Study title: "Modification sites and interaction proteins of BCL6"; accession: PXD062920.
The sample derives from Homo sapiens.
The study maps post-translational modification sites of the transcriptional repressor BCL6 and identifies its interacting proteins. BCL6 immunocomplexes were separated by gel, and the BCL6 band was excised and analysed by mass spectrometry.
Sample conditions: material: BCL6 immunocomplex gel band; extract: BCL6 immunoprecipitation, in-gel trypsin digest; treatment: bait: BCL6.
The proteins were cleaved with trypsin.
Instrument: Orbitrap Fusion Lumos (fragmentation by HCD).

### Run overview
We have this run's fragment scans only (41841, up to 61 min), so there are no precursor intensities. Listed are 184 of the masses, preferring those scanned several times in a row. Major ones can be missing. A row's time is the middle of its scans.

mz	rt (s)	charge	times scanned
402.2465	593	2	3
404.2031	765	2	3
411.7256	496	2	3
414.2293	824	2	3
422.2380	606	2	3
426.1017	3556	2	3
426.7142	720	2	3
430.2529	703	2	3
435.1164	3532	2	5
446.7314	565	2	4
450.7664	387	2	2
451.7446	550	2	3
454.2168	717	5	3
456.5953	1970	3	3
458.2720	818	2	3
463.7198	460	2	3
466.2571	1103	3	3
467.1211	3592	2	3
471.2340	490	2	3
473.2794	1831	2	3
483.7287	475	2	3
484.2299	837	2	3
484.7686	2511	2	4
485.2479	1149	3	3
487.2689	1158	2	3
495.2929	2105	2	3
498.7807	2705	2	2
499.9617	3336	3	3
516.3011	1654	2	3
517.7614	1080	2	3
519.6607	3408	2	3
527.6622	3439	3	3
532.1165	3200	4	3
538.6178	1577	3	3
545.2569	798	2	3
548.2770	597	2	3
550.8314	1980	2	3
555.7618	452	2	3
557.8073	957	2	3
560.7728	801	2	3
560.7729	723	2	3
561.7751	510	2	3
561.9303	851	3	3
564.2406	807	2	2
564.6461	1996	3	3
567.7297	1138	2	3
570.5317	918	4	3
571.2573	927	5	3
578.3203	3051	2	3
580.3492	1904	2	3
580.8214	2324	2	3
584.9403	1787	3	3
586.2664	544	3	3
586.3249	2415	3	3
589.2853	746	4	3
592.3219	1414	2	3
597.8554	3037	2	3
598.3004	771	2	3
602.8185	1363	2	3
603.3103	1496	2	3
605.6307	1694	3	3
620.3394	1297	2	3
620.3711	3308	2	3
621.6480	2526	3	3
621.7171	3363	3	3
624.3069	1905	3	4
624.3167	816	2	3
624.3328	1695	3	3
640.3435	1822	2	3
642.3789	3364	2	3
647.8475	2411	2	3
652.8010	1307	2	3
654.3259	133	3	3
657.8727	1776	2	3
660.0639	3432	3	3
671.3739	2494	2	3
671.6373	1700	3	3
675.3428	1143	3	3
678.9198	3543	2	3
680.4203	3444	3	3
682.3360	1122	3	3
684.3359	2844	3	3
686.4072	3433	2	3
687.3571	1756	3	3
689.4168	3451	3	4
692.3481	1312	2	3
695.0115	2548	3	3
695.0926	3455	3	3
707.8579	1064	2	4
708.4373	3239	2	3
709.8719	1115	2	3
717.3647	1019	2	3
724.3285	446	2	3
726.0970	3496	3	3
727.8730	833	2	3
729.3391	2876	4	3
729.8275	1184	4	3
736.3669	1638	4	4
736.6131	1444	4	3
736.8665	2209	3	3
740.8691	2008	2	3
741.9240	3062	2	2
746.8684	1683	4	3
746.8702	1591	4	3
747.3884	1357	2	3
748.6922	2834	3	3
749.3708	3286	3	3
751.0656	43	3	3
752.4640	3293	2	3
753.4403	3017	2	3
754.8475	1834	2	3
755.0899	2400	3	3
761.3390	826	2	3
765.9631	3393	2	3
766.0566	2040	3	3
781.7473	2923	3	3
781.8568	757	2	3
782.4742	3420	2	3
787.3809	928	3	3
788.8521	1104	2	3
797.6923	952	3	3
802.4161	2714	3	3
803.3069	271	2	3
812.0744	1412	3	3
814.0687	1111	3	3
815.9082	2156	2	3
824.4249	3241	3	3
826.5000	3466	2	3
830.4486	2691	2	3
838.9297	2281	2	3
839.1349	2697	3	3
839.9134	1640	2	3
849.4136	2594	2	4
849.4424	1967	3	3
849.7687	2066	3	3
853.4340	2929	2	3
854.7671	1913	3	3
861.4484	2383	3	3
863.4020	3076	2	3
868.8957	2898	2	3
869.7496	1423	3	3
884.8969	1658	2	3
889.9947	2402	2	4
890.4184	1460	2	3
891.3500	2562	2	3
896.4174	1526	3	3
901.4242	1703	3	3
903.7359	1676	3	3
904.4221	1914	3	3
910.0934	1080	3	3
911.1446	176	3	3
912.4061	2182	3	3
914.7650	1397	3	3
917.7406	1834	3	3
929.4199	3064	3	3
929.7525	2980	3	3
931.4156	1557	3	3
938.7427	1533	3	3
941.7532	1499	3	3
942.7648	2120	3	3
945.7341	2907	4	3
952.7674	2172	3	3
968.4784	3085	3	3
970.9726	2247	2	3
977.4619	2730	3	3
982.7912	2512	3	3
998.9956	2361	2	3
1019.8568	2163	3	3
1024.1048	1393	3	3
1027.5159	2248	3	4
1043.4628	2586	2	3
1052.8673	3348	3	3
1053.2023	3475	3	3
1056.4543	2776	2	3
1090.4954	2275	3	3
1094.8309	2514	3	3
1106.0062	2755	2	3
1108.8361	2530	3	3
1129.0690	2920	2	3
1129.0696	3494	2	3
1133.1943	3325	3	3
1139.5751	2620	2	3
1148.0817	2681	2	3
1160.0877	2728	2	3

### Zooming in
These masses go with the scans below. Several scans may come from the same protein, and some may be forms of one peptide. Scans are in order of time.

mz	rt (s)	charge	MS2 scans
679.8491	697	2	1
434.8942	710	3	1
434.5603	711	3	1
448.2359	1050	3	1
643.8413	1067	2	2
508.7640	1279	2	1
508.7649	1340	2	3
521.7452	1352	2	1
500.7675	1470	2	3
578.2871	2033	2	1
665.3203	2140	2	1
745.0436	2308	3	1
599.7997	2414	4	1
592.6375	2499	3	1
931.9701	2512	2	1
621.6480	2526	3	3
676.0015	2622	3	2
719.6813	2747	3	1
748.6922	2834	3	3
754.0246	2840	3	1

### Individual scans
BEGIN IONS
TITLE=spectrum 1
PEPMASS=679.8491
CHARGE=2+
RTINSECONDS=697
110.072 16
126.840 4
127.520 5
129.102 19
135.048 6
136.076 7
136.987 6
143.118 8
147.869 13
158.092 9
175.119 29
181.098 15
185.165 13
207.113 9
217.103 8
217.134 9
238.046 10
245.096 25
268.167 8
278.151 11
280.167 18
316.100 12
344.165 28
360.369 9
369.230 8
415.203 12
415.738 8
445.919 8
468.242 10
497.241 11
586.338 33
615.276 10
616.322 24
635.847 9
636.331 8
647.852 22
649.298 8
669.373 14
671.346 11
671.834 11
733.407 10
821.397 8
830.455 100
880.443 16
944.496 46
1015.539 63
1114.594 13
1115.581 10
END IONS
Sequences that fit: {"M(ox)PVANPFPKE(cam)R": 0.40, "M(ox)PVANPFPK(cam)ER": 0.30}
Peak assignments, assuming the first:
ion	m/z
y6	830.455
y8	1015.539
y7	944.496
y4	586.338
y1	175.119
b3	344.165
b2	245.096
p-CH4SO^2	647.852
b3-CH4SO	280.167
b2-CH4SO	181.098
y9	1114.594
b4	415.203
y5	733.407
y1-NH3	158.092
internal-PVA	268.167
a2	217.103

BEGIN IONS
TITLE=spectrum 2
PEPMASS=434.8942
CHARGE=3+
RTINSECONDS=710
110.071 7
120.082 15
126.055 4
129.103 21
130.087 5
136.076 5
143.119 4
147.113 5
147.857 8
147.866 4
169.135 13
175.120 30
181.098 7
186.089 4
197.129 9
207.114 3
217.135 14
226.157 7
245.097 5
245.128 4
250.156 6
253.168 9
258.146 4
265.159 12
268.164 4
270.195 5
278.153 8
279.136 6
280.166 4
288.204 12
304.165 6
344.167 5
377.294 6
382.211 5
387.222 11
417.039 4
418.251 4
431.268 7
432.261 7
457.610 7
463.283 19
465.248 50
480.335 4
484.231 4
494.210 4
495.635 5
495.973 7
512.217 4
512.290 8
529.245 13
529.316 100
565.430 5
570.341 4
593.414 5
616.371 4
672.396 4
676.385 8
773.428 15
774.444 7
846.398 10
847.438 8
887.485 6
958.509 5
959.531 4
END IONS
Sequences that fit: {"M(ox)PVANPFPKER via the M+1 peak": 0.98}
Peak assignments:
ion	m/z
y4	529.316
b5-CH4SO	465.248
y1	175.120
imm(F)	120.082
y6	773.428
internal-PF-CO	217.135
b5	529.245
internal-PV-CO	169.135
y4^2	265.159
y6^2	387.222
internal-PV	197.129
y4-NH3	512.290
y5	676.385
b2-CH4SO	181.098
y3	432.261
internal-PK	226.157
y2	304.165
y7	887.485
b2	245.097
b3	344.167
y8	958.509
internal-PVAN	382.211
internal-KE	258.146
internal-PF	245.128
internal-AN	186.089
b3-CH4SO	280.166
b5-NH3	512.217

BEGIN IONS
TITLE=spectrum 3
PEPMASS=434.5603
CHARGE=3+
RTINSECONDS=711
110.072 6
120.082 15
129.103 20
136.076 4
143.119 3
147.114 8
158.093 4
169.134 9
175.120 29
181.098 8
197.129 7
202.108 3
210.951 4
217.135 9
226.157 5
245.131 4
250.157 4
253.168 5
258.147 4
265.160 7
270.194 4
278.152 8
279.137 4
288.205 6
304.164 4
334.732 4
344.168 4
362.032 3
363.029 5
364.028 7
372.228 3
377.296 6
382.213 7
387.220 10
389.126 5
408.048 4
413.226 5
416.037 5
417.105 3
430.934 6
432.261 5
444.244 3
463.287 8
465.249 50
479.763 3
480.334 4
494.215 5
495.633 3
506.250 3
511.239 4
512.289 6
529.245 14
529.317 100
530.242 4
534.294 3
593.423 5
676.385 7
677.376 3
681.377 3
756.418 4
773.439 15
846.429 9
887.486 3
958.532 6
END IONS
Sequences that fit: {"M(ox)PVANPFPKER": 0.99}
Peak assignments:
ion	m/z
y4	529.317
b5-CH4SO	465.249
y1	175.120
y6	773.439
imm(F)	120.082
b5	529.245
y6^2	387.220
internal-PV-CO	169.134
internal-PF-CO	217.135
b2-CH4SO	181.098
internal-PVAN	382.213
y4^2	265.160
y5	676.385
internal-PV	197.129
y4-NH3	512.289
y8	958.532
y3	432.261
internal-PK	226.157
b5-H2O	511.239
y2	304.164
internal-PF	245.131
y6-NH3	756.418
internal-KE	258.147
y1-NH3	158.093
b3	344.168
y7	887.486
y8^2	479.763
y7^2	444.244

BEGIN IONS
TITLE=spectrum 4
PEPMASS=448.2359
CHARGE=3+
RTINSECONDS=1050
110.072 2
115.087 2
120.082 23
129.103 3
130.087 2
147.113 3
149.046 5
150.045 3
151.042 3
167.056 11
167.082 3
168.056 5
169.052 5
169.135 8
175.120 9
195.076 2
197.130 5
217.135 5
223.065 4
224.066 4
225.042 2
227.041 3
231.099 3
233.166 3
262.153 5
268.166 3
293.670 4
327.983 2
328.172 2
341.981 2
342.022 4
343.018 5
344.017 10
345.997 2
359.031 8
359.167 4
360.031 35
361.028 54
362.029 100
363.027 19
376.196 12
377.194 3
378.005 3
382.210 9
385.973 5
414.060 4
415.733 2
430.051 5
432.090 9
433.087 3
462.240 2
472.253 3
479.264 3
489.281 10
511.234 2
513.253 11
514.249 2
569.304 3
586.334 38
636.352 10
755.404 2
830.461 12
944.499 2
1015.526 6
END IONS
Sequences that fit: {"MPVANPFPKE(cam)R": 0.35, "MPVANPFPK(cam)ER": 0.35}
Peak assignments, assuming the first:
ion	m/z
y4	586.334
imm(F)	120.082
y6	830.461
b5	513.253
y3	489.281
y1	175.120
internal-PVAN	382.210
y8	1015.526
y4^2	293.670
internal-PVA	268.166
y4-NH3	569.304
internal-PVANP	479.264
y3-NH3	472.253
y7	944.499
b3	328.172
y6^2	415.733

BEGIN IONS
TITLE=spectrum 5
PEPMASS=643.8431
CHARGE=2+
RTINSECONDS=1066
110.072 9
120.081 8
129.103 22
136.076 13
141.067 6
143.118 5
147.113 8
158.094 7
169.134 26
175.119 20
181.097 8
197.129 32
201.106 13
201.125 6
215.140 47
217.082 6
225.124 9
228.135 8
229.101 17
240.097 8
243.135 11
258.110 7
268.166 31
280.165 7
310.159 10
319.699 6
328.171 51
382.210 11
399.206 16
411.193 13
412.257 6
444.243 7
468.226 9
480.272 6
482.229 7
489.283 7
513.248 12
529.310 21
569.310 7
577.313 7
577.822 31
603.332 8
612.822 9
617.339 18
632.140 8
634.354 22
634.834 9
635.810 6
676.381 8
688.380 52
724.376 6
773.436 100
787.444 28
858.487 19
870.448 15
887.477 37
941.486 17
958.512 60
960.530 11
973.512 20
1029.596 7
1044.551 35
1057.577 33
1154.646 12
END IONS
Sequences that fit: {"MPVANPFPKER via the M+1 peak": 0.99}
Peak assignments:
ion	m/z
y6	773.436
y8	958.512
b3	328.171
y7	887.477
y9	1057.577
internal-PV	197.129
y10^2	577.822
internal-PVA	268.166
internal-PV-CO	169.134
y4	529.310
y1	175.119
y8-NH3	941.486
b2	229.101
b4	399.206
y7-NH3	870.448
a2	201.106
b5	513.248
y10	1154.646
internal-PVAN	382.210
b3-H2O	310.159
p-NH3^2	634.834
y5	676.381
imm(F)	120.081
y10-NH3^2	569.310
y7^2	444.243
y1-NH3	158.094

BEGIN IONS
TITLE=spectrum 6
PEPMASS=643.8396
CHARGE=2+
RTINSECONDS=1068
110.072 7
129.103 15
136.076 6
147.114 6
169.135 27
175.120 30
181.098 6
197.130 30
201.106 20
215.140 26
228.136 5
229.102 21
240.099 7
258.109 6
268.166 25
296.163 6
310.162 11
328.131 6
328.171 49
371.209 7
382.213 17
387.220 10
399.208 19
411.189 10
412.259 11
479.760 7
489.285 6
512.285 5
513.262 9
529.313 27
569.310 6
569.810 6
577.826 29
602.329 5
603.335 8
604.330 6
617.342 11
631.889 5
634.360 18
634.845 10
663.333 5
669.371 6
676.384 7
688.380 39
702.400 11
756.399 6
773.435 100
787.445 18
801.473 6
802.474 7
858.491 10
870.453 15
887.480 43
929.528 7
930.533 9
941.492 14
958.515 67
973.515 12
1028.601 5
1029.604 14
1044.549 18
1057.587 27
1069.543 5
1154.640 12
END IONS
Sequences that fit: {"MPVANPFPKER via the M+1 peak": 0.99}
Peak assignments:
ion	m/z
y6	773.435
y8	958.515
b3	328.171
y7	887.480
y1	175.120
internal-PV	197.130
y10^2	577.826
y9	1057.587
internal-PV-CO	169.135
y4	529.313
internal-PVA	268.166
b2	229.102
a2	201.106
b4	399.208
internal-PVAN	382.213
y7-NH3	870.453
y8-NH3	941.492
y10	1154.640
b3-H2O	310.162
y6^2	387.220
y5	676.384
y8^2	479.760
y10-NH3^2 M+1	569.810
y10-NH3^2	569.310
y4-NH3	512.285

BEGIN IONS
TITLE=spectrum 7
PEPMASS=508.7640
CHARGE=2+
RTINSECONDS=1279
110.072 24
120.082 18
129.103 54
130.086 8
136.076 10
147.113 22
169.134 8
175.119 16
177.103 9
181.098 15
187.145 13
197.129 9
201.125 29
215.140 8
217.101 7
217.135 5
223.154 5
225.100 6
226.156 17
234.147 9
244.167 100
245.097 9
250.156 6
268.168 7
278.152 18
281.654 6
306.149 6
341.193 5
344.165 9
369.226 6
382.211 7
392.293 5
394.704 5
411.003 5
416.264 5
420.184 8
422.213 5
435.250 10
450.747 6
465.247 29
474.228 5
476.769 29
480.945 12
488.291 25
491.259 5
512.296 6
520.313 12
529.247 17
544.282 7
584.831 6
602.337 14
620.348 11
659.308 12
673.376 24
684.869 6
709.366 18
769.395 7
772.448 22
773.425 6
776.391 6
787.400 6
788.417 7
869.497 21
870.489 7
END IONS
Compared with scan 3, this peptide measures about 285.15 Da lighter. The peaks in common include that scan's b3 and b5. Shifted by that mass: that scan's y3 to 147.113 (y1 here), y4 to 244.167 (y2 here), y6 to 488.291 (y4 here), y7 to 602.337 (y5 here), y8 to 673.376 (y6 here).
Sequences that fit: {"M(ox)PVANPFPK": 0.99}
Peak assignments:
ion	m/z
y2	244.167
y1-H2O	129.103
p-CH4SO^2	476.769
b5-CH4SO	465.247
y4	488.291
y6	673.376
y7	772.448
y1	147.113
y8	869.497
imm(F)	120.082
b7-CH4SO	709.366
b5	529.247
y2-H2O	226.156
b2-CH4SO	181.098
y5	602.337
y8^2	435.250
b2	245.097
b3	344.165
y1-NH3	130.086
internal-PVA	268.168
internal-PVAN	382.211
a2	217.101

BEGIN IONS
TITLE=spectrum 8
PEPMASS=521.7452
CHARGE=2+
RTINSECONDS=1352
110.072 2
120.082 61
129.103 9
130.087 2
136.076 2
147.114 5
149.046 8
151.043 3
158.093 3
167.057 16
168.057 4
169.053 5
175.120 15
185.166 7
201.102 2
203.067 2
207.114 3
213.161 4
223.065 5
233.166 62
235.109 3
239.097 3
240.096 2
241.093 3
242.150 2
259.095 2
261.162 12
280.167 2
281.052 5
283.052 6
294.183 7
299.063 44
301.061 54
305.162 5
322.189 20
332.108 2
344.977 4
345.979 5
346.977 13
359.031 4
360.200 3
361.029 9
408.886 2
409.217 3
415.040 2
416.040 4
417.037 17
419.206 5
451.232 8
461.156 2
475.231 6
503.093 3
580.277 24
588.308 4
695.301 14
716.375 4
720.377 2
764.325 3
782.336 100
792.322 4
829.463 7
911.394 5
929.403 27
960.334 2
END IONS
Sequences that fit: {"LFSDEEFR": 0.99}
Peak assignments:
ion	m/z
y6	782.336
a2	233.166
imm(F)	120.082
y7	929.403
y4	580.277
y2	322.189
y1	175.120
y5	695.301
b2	261.162
y3	451.232
y2-NH3	305.162
y7-H2O	911.394
internal-FS	235.109
y1-NH3	158.093
y6-H2O	764.325
internal-FS-CO	207.114
internal-SD	203.067
internal-SDEE	461.156
internal-SDE	332.108
internal-EE	259.095

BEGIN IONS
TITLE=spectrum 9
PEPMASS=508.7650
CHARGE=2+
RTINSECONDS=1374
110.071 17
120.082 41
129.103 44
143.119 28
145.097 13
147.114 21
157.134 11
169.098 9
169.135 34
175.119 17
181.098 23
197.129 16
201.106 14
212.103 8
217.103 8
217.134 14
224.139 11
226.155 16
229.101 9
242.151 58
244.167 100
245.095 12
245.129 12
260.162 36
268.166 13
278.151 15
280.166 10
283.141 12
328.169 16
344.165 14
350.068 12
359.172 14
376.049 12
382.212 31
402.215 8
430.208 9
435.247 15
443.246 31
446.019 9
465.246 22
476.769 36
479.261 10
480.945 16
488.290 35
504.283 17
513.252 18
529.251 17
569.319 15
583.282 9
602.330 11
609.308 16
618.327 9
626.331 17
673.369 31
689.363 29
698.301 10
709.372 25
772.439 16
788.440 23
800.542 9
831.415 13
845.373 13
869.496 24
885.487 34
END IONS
Same precursor as scan 7, but 2 min later. Shared peaks include that scan's y1, y2, y4, y5, y6, y7, y8 and y8^2.
Sequences that fit: {"M(ox)PVANPFPK": 0.99}
Peak assignments:
ion	m/z
y2	244.167
y1-H2O	129.103
imm(F)	120.082
p-CH4SO^2	476.769
y4	488.290
internal-PVAN	382.212
y6	673.369
b7-CH4SO	709.372
y8	869.496
b2-CH4SO	181.098
b5-CH4SO	465.246
y1	147.114
b5	529.251
internal-PVANPF	626.331
y7	772.439
y2-H2O	226.155
y8^2	435.247
b3	344.165
internal-NPF	359.172
internal-PVA	268.166
b2	245.095
internal-ANP	283.141
y5	602.330
b3-CH4SO	280.166
internal-PVANP	479.261
internal-ANPF	430.208
a2	217.103

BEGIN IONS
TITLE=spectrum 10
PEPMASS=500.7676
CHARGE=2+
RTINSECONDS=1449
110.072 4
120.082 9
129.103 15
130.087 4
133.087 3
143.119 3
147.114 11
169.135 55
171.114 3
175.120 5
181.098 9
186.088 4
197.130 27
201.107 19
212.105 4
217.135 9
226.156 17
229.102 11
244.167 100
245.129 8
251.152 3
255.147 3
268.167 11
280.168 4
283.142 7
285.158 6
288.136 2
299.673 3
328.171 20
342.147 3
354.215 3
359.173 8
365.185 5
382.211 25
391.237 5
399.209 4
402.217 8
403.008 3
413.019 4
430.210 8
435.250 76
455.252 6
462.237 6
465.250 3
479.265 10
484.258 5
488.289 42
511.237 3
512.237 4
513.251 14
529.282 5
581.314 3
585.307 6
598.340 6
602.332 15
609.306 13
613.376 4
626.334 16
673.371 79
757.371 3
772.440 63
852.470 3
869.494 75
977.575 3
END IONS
Against scan 7, this peptide measures about 15.99 Da lighter. The peaks in common include that scan's y1, y2, y4, y5, y6, y7, y8 and y8^2. Shifted by that mass: that scan's b2 to 229.102, b3 to 328.171, b5 to 513.251.
Sequences that fit: {"MPVANPFPK": 0.99}
Peak assignments:
ion	m/z
y2	244.167
y6	673.371
y8^2	435.250
y8	869.494
y7	772.440
internal-PV-CO	169.135
y4	488.289
internal-PV	197.130
internal-PVAN	382.211
b3	328.171
a2	201.107
y2-H2O	226.156
internal-PVANPF	626.334
y1-H2O	129.103
y5	602.332
b5	513.251
y1	147.114
b2	229.102
internal-PVA	268.167
internal-PVANP	479.265
imm(F)	120.082
internal-PF-CO	217.135
internal-PF	245.129
internal-ANPF	430.210
internal-NPF	359.173
internal-ANP	283.142
internal-VAN	285.158
y5-NH3	585.307
y3	391.237
internal-AN	186.088
y1-NH3	130.087
internal-NP	212.105
b4	399.209
internal-VA	171.114
internal-VA-CO	143.119
b7	757.371
y8-NH3	852.470

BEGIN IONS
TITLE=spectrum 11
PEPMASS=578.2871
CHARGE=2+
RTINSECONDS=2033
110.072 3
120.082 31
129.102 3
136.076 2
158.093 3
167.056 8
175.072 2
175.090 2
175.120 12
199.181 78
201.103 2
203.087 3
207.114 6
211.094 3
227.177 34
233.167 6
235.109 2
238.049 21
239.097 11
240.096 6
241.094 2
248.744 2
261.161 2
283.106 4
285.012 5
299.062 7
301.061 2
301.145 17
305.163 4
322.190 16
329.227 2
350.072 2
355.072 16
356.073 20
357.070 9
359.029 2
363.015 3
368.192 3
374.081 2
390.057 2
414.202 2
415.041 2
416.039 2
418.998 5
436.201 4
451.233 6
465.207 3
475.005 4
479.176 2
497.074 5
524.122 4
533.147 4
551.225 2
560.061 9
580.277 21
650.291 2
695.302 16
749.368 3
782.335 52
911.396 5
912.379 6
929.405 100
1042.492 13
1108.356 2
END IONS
Compared with scan 8, the neutral mass is about 113.08 Da heavier. Shared peaks include that scan's y1, y2, y3, y4, y5, y6 and y7.
Sequences that fit: {"LLFSDEEFR": 0.99}
Peak assignments:
ion	m/z
y7	929.405
a2	199.181
y6	782.335
b2	227.177
imm(F)	120.082
y4	580.277
y2	322.190
y5	695.302
y8	1042.492
y1	175.120
y3	451.233
y7-NH3	912.379
internal-FS-CO	207.114
internal-LF-CO	233.167
y7-H2O	911.396
y2-NH3	305.163
y7^2	465.207
y1-NH3	158.093
internal-FS	235.109
internal-LF	261.161
internal-FSDE	479.176

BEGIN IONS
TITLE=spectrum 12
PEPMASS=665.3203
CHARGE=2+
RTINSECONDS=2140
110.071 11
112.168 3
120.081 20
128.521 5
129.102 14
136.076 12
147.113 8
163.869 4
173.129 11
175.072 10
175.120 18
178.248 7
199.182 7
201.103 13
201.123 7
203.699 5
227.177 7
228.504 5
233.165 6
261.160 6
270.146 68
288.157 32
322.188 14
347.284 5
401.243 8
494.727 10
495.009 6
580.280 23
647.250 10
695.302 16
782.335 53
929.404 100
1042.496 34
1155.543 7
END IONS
Compared with scan 11, this peptide measures about 174.07 Da heavier. The peaks in common include that scan's y1, y2, y4, y5, y6, y7 and y8. Shifted by that mass: scan 11's b2 to 401.243 (b4 here).
Sequences that fit: {"SSLLFSDEEFR": 0.99}
Peak assignments:
ion	m/z
y7	929.404
b3-H2O	270.146
y6	782.335
y8	1042.496
b3	288.157
y4	580.280
imm(F)	120.081
y1	175.120
y5	695.302
y2	322.188
internal-SL-CO	173.129
b2	175.072
b4	401.243
internal-LL-CO	199.182
internal-LL	227.177
b10	1155.543
internal-SL	201.123
internal-LF-CO	233.165
internal-LF	261.160

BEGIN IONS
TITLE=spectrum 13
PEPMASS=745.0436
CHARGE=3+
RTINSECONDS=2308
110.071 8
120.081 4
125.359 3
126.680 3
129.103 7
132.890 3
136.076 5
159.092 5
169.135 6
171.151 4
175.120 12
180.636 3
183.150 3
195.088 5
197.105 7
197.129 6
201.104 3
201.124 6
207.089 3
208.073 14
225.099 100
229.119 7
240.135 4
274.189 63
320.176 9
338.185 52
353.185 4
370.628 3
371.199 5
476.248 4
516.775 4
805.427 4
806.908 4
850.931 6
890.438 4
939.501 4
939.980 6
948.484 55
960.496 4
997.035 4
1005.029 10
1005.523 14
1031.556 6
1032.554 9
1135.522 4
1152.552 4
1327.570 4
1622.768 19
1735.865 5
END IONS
Sequences that fit: {"SHLPVSSLLFSDEEFRDVR": 0.90}
Peak assignments:
ion	m/z
b2	225.099
y2	274.189
y16^2	948.484
b3	338.185
y17^2 M+1	1005.523
y1	175.120
y17^2	1005.029
b3-H2O	320.176
imm(H)	110.071
a2	197.105
y16-NH3^2	939.980
internal-PV-CO	169.135
internal-PV	197.129
internal-SL	201.124
imm(F)	120.081
y13^2	806.908
b2-H2O	207.089

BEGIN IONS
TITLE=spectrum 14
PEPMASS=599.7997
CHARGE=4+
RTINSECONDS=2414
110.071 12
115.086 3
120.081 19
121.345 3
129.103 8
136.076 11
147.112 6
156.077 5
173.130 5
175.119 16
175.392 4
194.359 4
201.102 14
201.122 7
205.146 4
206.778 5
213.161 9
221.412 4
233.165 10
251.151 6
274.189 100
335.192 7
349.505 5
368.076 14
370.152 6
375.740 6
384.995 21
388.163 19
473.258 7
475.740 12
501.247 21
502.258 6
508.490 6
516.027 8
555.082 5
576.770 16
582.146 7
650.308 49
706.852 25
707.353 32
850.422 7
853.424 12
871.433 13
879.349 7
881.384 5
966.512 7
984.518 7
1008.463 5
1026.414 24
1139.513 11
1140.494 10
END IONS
Relative to scan 13, the neutral mass is about 163.06 Da heavier. Recurring here: scan 13's y1 and y2. Shifted by that mass: scan 13's b2 to 388.163 (b3 here), b3 to 501.247 (b4 here).
Sequences that fit: {"YSHLPVSSLLFSDEEFRDVR": 0.99}
Peak assignments:
ion	m/z
y2	274.189
y10^2	650.308
y11^2 M+1	707.353
y11^2	706.852
b4	501.247
imm(F)	120.081
b3	388.163
y1	175.119
y9^2	576.770
b8	871.433
y7^2	475.740
b8-H2O	853.424
imm(H)	110.071
imm(Y)	136.076
b9	984.518
b9-H2O	966.512
y14^2	850.422
internal-SL	201.122
b3-H2O	370.152
internal-HL	251.151
internal-SL-CO	173.130

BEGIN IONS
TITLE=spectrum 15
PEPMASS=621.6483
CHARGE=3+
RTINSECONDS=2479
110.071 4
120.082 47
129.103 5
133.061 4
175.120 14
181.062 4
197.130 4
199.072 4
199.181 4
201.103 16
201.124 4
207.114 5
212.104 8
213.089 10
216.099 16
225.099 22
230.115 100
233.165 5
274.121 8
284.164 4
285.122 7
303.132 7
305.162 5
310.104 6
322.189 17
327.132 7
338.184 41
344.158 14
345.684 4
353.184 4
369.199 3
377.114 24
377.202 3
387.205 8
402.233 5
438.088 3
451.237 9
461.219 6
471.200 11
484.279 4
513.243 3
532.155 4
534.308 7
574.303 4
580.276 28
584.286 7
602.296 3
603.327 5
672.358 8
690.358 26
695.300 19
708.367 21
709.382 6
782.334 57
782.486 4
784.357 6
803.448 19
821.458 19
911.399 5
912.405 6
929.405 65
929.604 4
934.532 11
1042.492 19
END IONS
Compared with scan 13, this peptide measures about 370.19 Da lighter. Recurring here: scan 13's b2, b3 and y1.
Sequences that fit: {"SHLPVSSLLFSDEEFR": 0.99}
Peak assignments:
ion	m/z
y7	929.405
y6	782.334
imm(F)	120.082
b3	338.184
y4	580.276
b7-H2O	690.358
b2	225.099
b7	708.367
b8	821.458
y5	695.300
y8	1042.492
b8-H2O	803.448
y2	322.189
y1	175.120
b9	934.532
y3	451.237
b5	534.308
y2-NH3	305.162
b6-H2O	603.327
b8-H2O^2	402.233
y7-H2O	911.399
internal-SL	201.124
internal-PVS	284.164
internal-PV	197.130
internal-PVSSL	484.279
imm(H)	110.071
b7-H2O^2	345.684
y8-NH3^2	513.243

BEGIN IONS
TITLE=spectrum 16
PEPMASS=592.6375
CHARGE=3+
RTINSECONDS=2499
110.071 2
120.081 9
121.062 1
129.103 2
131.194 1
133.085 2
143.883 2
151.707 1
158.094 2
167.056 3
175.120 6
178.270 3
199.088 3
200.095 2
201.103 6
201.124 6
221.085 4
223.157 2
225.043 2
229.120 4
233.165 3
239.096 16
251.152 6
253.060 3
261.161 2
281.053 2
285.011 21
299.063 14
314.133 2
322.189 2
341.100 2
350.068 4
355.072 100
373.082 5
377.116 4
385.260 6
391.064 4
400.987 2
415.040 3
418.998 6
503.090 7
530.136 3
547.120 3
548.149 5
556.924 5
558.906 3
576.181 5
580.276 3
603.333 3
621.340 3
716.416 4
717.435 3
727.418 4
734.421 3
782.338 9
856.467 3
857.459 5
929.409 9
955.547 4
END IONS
Against scan 15, the neutral mass is about 87.03 Da lighter. The peaks in common include scan 15's y1, y2, y4, y6 and y7. Shifted by that mass: scan 15's b3 to 251.152 (b2 here), b7 to 621.340 (b6 here), b8 to 734.421 (b7 here).
Sequences that fit: {"HLPVSSLLFSDEEFR": 0.99}
Peak assignments:
ion	m/z
imm(F)	120.081
y7	929.409
y6	782.338
y1	175.120
b2	251.152
b7-H2O	716.416
b6	621.340
b6-H2O	603.333
b7	734.421
y4	580.276
imm(H)	110.071
y2	322.189
a2	223.157
y1-NH3	158.094

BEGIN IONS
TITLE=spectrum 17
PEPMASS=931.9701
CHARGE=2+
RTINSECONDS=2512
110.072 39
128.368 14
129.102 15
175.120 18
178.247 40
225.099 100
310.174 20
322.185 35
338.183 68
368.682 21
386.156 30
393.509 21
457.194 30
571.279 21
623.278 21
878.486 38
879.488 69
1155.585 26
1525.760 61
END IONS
The same neutral mass as scan 15, at another charge. The peaks in common include scan 15's b2, b3, y1 and y2.
Sequences that fit: {"SHLPVSSLLFSDEEFR": 0.90}
Peak assignments:
ion	m/z
b2	225.099
b3	338.183
y13	1525.760
imm(H)	110.072
y2	322.185
y9	1155.585
y1	175.120

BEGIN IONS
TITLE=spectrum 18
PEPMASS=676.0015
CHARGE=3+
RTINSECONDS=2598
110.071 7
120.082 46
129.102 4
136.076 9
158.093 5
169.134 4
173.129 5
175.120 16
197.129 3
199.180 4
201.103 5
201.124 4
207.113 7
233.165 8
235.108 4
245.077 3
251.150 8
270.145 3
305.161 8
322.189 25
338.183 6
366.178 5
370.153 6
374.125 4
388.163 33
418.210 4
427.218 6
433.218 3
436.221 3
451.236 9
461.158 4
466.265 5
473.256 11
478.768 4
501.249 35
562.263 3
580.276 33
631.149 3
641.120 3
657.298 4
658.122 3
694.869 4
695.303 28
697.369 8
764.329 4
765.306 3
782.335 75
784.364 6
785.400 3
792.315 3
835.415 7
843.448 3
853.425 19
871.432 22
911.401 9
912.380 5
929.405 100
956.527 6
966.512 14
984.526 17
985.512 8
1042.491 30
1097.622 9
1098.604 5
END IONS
Relative to scan 17, the neutral mass is about 163.06 Da heavier. The peaks in common include scan 17's y1 and y2. Moved by the same mass: that scan's b2 to 388.163 (b3 here), b3 to 501.249 (b4 here).
Sequences that fit: {"YSHLPVSSLLFSDEEFR": 0.99}
Peak assignments:
ion	m/z
y7	929.405
y6	782.335
imm(F)	120.082
b4	501.249
b3	388.163
y4	580.276
y8	1042.491
y5	695.303
y2	322.189
b8	871.432
b8-H2O	853.425
b9	984.526
y1	175.120
b9-H2O	966.512
a4	473.256
y7-H2O	911.401
y3	451.236
imm(Y)	136.076
internal-HL	251.150
y2-NH3	305.161
b6	697.369
imm(H)	110.071
internal-FS-CO	207.113
b8-H2O^2	427.218
internal-SHL	338.183
a9	956.527
b3-H2O	370.153
y7-NH3	912.380
internal-SL-CO	173.129
y1-NH3	158.093
internal-FS	235.108
internal-PV-CO	169.134
y6-H2O	764.329
internal-SL	201.124
internal-PV	197.129
internal-DE	245.077
y3-H2O	433.218
y6-NH3	765.306
b8^2	436.221
y4-H2O	562.263

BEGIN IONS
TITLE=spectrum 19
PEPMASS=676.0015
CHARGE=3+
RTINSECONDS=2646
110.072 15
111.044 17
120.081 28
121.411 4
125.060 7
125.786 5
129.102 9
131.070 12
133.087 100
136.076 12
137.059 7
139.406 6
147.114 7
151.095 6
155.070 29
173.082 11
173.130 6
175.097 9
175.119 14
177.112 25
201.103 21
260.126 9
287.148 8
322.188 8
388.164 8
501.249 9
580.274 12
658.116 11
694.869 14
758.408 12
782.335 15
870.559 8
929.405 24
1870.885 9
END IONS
Same precursor as scan 18. Recurring here: scan 18's b3, b4, y1, y2, y4, y6 and y7.
Sequences that fit: {"YSHLPVSSLLFSDEEFR": 0.90}
Peak assignments:
ion	m/z
imm(F)	120.081
y7	929.405
imm(H)	110.072
y6	782.335
y1	175.119
y4	580.274
imm(Y)	136.076
b4	501.249
b3	388.164
y2	322.188

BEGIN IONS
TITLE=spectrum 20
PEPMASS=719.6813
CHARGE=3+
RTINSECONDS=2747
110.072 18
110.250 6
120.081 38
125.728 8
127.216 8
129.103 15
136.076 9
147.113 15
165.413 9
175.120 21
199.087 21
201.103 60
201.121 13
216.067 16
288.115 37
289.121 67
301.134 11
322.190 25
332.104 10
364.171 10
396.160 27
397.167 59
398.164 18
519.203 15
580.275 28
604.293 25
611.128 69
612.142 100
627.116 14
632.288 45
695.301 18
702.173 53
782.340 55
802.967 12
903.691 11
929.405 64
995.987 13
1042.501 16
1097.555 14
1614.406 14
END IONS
Against scan 18, this peptide measures about 131.04 Da heavier. Recurring here: that scan's y1, y2, y4, y5, y6, y7 and y8. Moved by the same mass: scan 18's b3 to 519.203 (b4 here), b4 to 632.288 (b5 here).
Sequences that fit: {"MYSHLPVSSLLFSDEEFR": 0.99}
Peak assignments:
ion	m/z
y7	929.405
y6	782.340
b5	632.288
imm(F)	120.081
y4	580.275
y2	322.190
a5	604.293
y1	175.120
imm(H)	110.072
y5	695.301
y8	1042.501
b4	519.203
b10-H2O	1097.555
imm(Y)	136.076

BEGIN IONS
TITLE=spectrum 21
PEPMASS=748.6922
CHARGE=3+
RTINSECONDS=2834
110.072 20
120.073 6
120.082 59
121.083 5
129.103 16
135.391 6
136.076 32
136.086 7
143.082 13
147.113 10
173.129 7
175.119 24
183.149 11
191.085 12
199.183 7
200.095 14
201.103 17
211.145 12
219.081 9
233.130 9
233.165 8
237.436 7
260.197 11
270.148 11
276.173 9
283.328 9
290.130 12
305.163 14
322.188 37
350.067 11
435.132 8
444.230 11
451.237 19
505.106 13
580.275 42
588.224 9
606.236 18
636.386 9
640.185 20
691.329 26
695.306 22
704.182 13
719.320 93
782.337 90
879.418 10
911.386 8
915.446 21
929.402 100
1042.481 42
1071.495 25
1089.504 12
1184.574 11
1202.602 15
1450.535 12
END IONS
Against scan 20, this peptide measures about 87.03 Da heavier. Shared peaks include scan 20's y1, y2, y4, y5, y6, y7 and y8. Moved by the same mass: scan 20's b4 to 606.236 (b5 here), b5 to 719.320 (b6 here).
Sequences that fit: {"SMYSHLPVSSLLFSDEEFR": 0.99}
Peak assignments:
ion	m/z
y7	929.402
b6	719.320
y6	782.337
imm(F)	120.082
y4	580.275
y8	1042.481
y2	322.188
imm(Y)	136.076
a6	691.329
b10-H2O	1071.495
y1	175.119
y5	695.306
b8	915.446
imm(H)	110.072
y3	451.237
b5	606.236
b11	1202.602
y2-NH3	305.163
a2	191.085
internal-LP	211.145
b10	1089.504
b11-H2O	1184.574
internal-LP-CO	183.149
b2	219.081
b5-H2O	588.224
y7-H2O	911.386

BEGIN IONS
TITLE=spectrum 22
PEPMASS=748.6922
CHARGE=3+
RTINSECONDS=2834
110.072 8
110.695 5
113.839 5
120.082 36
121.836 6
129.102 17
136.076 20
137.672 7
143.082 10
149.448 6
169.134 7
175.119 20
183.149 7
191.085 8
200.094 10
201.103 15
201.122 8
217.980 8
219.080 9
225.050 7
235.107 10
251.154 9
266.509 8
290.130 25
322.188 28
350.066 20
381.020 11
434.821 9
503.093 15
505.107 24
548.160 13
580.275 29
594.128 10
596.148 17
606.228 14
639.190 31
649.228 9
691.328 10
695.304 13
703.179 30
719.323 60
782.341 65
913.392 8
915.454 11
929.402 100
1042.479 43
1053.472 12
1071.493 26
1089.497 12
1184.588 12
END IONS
The same precursor as scan 21 and at about the same time. Recurring here: scan 21's b10, y1, y2, y4, y5, y6, y7 and y8.
Sequences that fit: {"SMYSHLPVSSLLFSDEEFR": 0.99}
Peak assignments:
ion	m/z
y7	929.402
y6	782.341
b6	719.323
y8	1042.479
imm(F)	120.082
y4	580.275
y2	322.188
b10-H2O	1071.493
imm(Y)	136.076
y1	175.119
b5	606.228
y5	695.304
b11-H2O	1184.588
b10	1089.497
b8	915.454
a6	691.328
internal-FS	235.107
b2	219.080
a2	191.085
internal-SL	201.122
imm(H)	110.072

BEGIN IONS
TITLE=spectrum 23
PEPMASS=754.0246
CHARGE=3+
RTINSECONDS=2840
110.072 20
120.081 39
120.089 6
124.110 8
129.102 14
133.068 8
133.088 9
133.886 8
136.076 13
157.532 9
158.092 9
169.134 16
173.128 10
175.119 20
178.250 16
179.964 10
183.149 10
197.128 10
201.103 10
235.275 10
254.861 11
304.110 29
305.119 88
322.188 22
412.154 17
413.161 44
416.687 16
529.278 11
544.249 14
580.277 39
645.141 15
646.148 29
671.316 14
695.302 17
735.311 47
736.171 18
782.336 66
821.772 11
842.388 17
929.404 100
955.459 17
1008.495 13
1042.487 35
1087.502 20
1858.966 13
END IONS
Against scan 21, the neutral mass is about 16.00 Da heavier. Shared peaks include that scan's y1, y2, y4, y5, y6, y7 and y8. Shifted by that mass: that scan's b6 to 735.311.
Sequences that fit: {"SM(ox)YSHLPVSSLLFSDEEFR": 0.90, "SMYSH(ox)LPVSSLLFSDEEFR": 0.10}
Peak assignments, assuming the first:
ion	m/z
y7	929.404
y6	782.336
b6	735.311
y4	580.277
imm(F)	120.081
y8	1042.487
y2	322.188
y1	175.119
imm(H)	110.072
b10-H2O	1087.502
y5	695.302
internal-PV-CO	169.134
b7^2	416.687
b6-CH4SO	671.316
b10-H2O^2	544.249
imm(Y)	136.076
internal-PV	197.128
y1-NH3	158.092

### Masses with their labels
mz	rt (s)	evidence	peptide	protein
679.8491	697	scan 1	M(ox)PVANPFPKE(cam)R (only a guess)	BCL6, if the peptide is right
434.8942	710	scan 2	M(ox)PVANPFPKER via the M+1 peak	BCL6
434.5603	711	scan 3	M(ox)PVANPFPKER	BCL6
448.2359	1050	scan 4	MPVANPFPKE(cam)R (only a guess)	BCL6, if the peptide is right
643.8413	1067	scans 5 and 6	MPVANPFPKER via the M+1 peak	BCL6
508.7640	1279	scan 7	M(ox)PVANPFPK	BCL6
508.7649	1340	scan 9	M(ox)PVANPFPK	BCL6
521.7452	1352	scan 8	LFSDEEFR	BCL6
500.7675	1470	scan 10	MPVANPFPK	BCL6
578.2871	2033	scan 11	LLFSDEEFR	BCL6
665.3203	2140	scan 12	SSLLFSDEEFR	BCL6
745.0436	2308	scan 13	SHLPVSSLLFSDEEFRDVR	BCL6
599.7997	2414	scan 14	YSHLPVSSLLFSDEEFRDVR	BCL6
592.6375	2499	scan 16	HLPVSSLLFSDEEFR	BCL6
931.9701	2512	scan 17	SHLPVSSLLFSDEEFR	BCL6
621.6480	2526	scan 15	SHLPVSSLLFSDEEFR	BCL6
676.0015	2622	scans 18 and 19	YSHLPVSSLLFSDEEFR	BCL6
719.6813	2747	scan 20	MYSHLPVSSLLFSDEEFR	BCL6
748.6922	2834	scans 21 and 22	SMYSHLPVSSLLFSDEEFR	BCL6
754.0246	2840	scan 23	SM(ox)YSHLPVSSLLFSDEEFR (site uncertain)	BCL6

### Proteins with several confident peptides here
- Scans 2, 3, 5, 6, 7, 8, 9, 10, 11, 12, 13, 14, 15, 16, 17, 18, 19, 20, 21, 22 and 23: 12 peptides of B-cell lymphoma 6 protein (BCL6, P41182). These scans cover residues 196-228 of its 706 residues. Scans 1 and 4 may belong here too.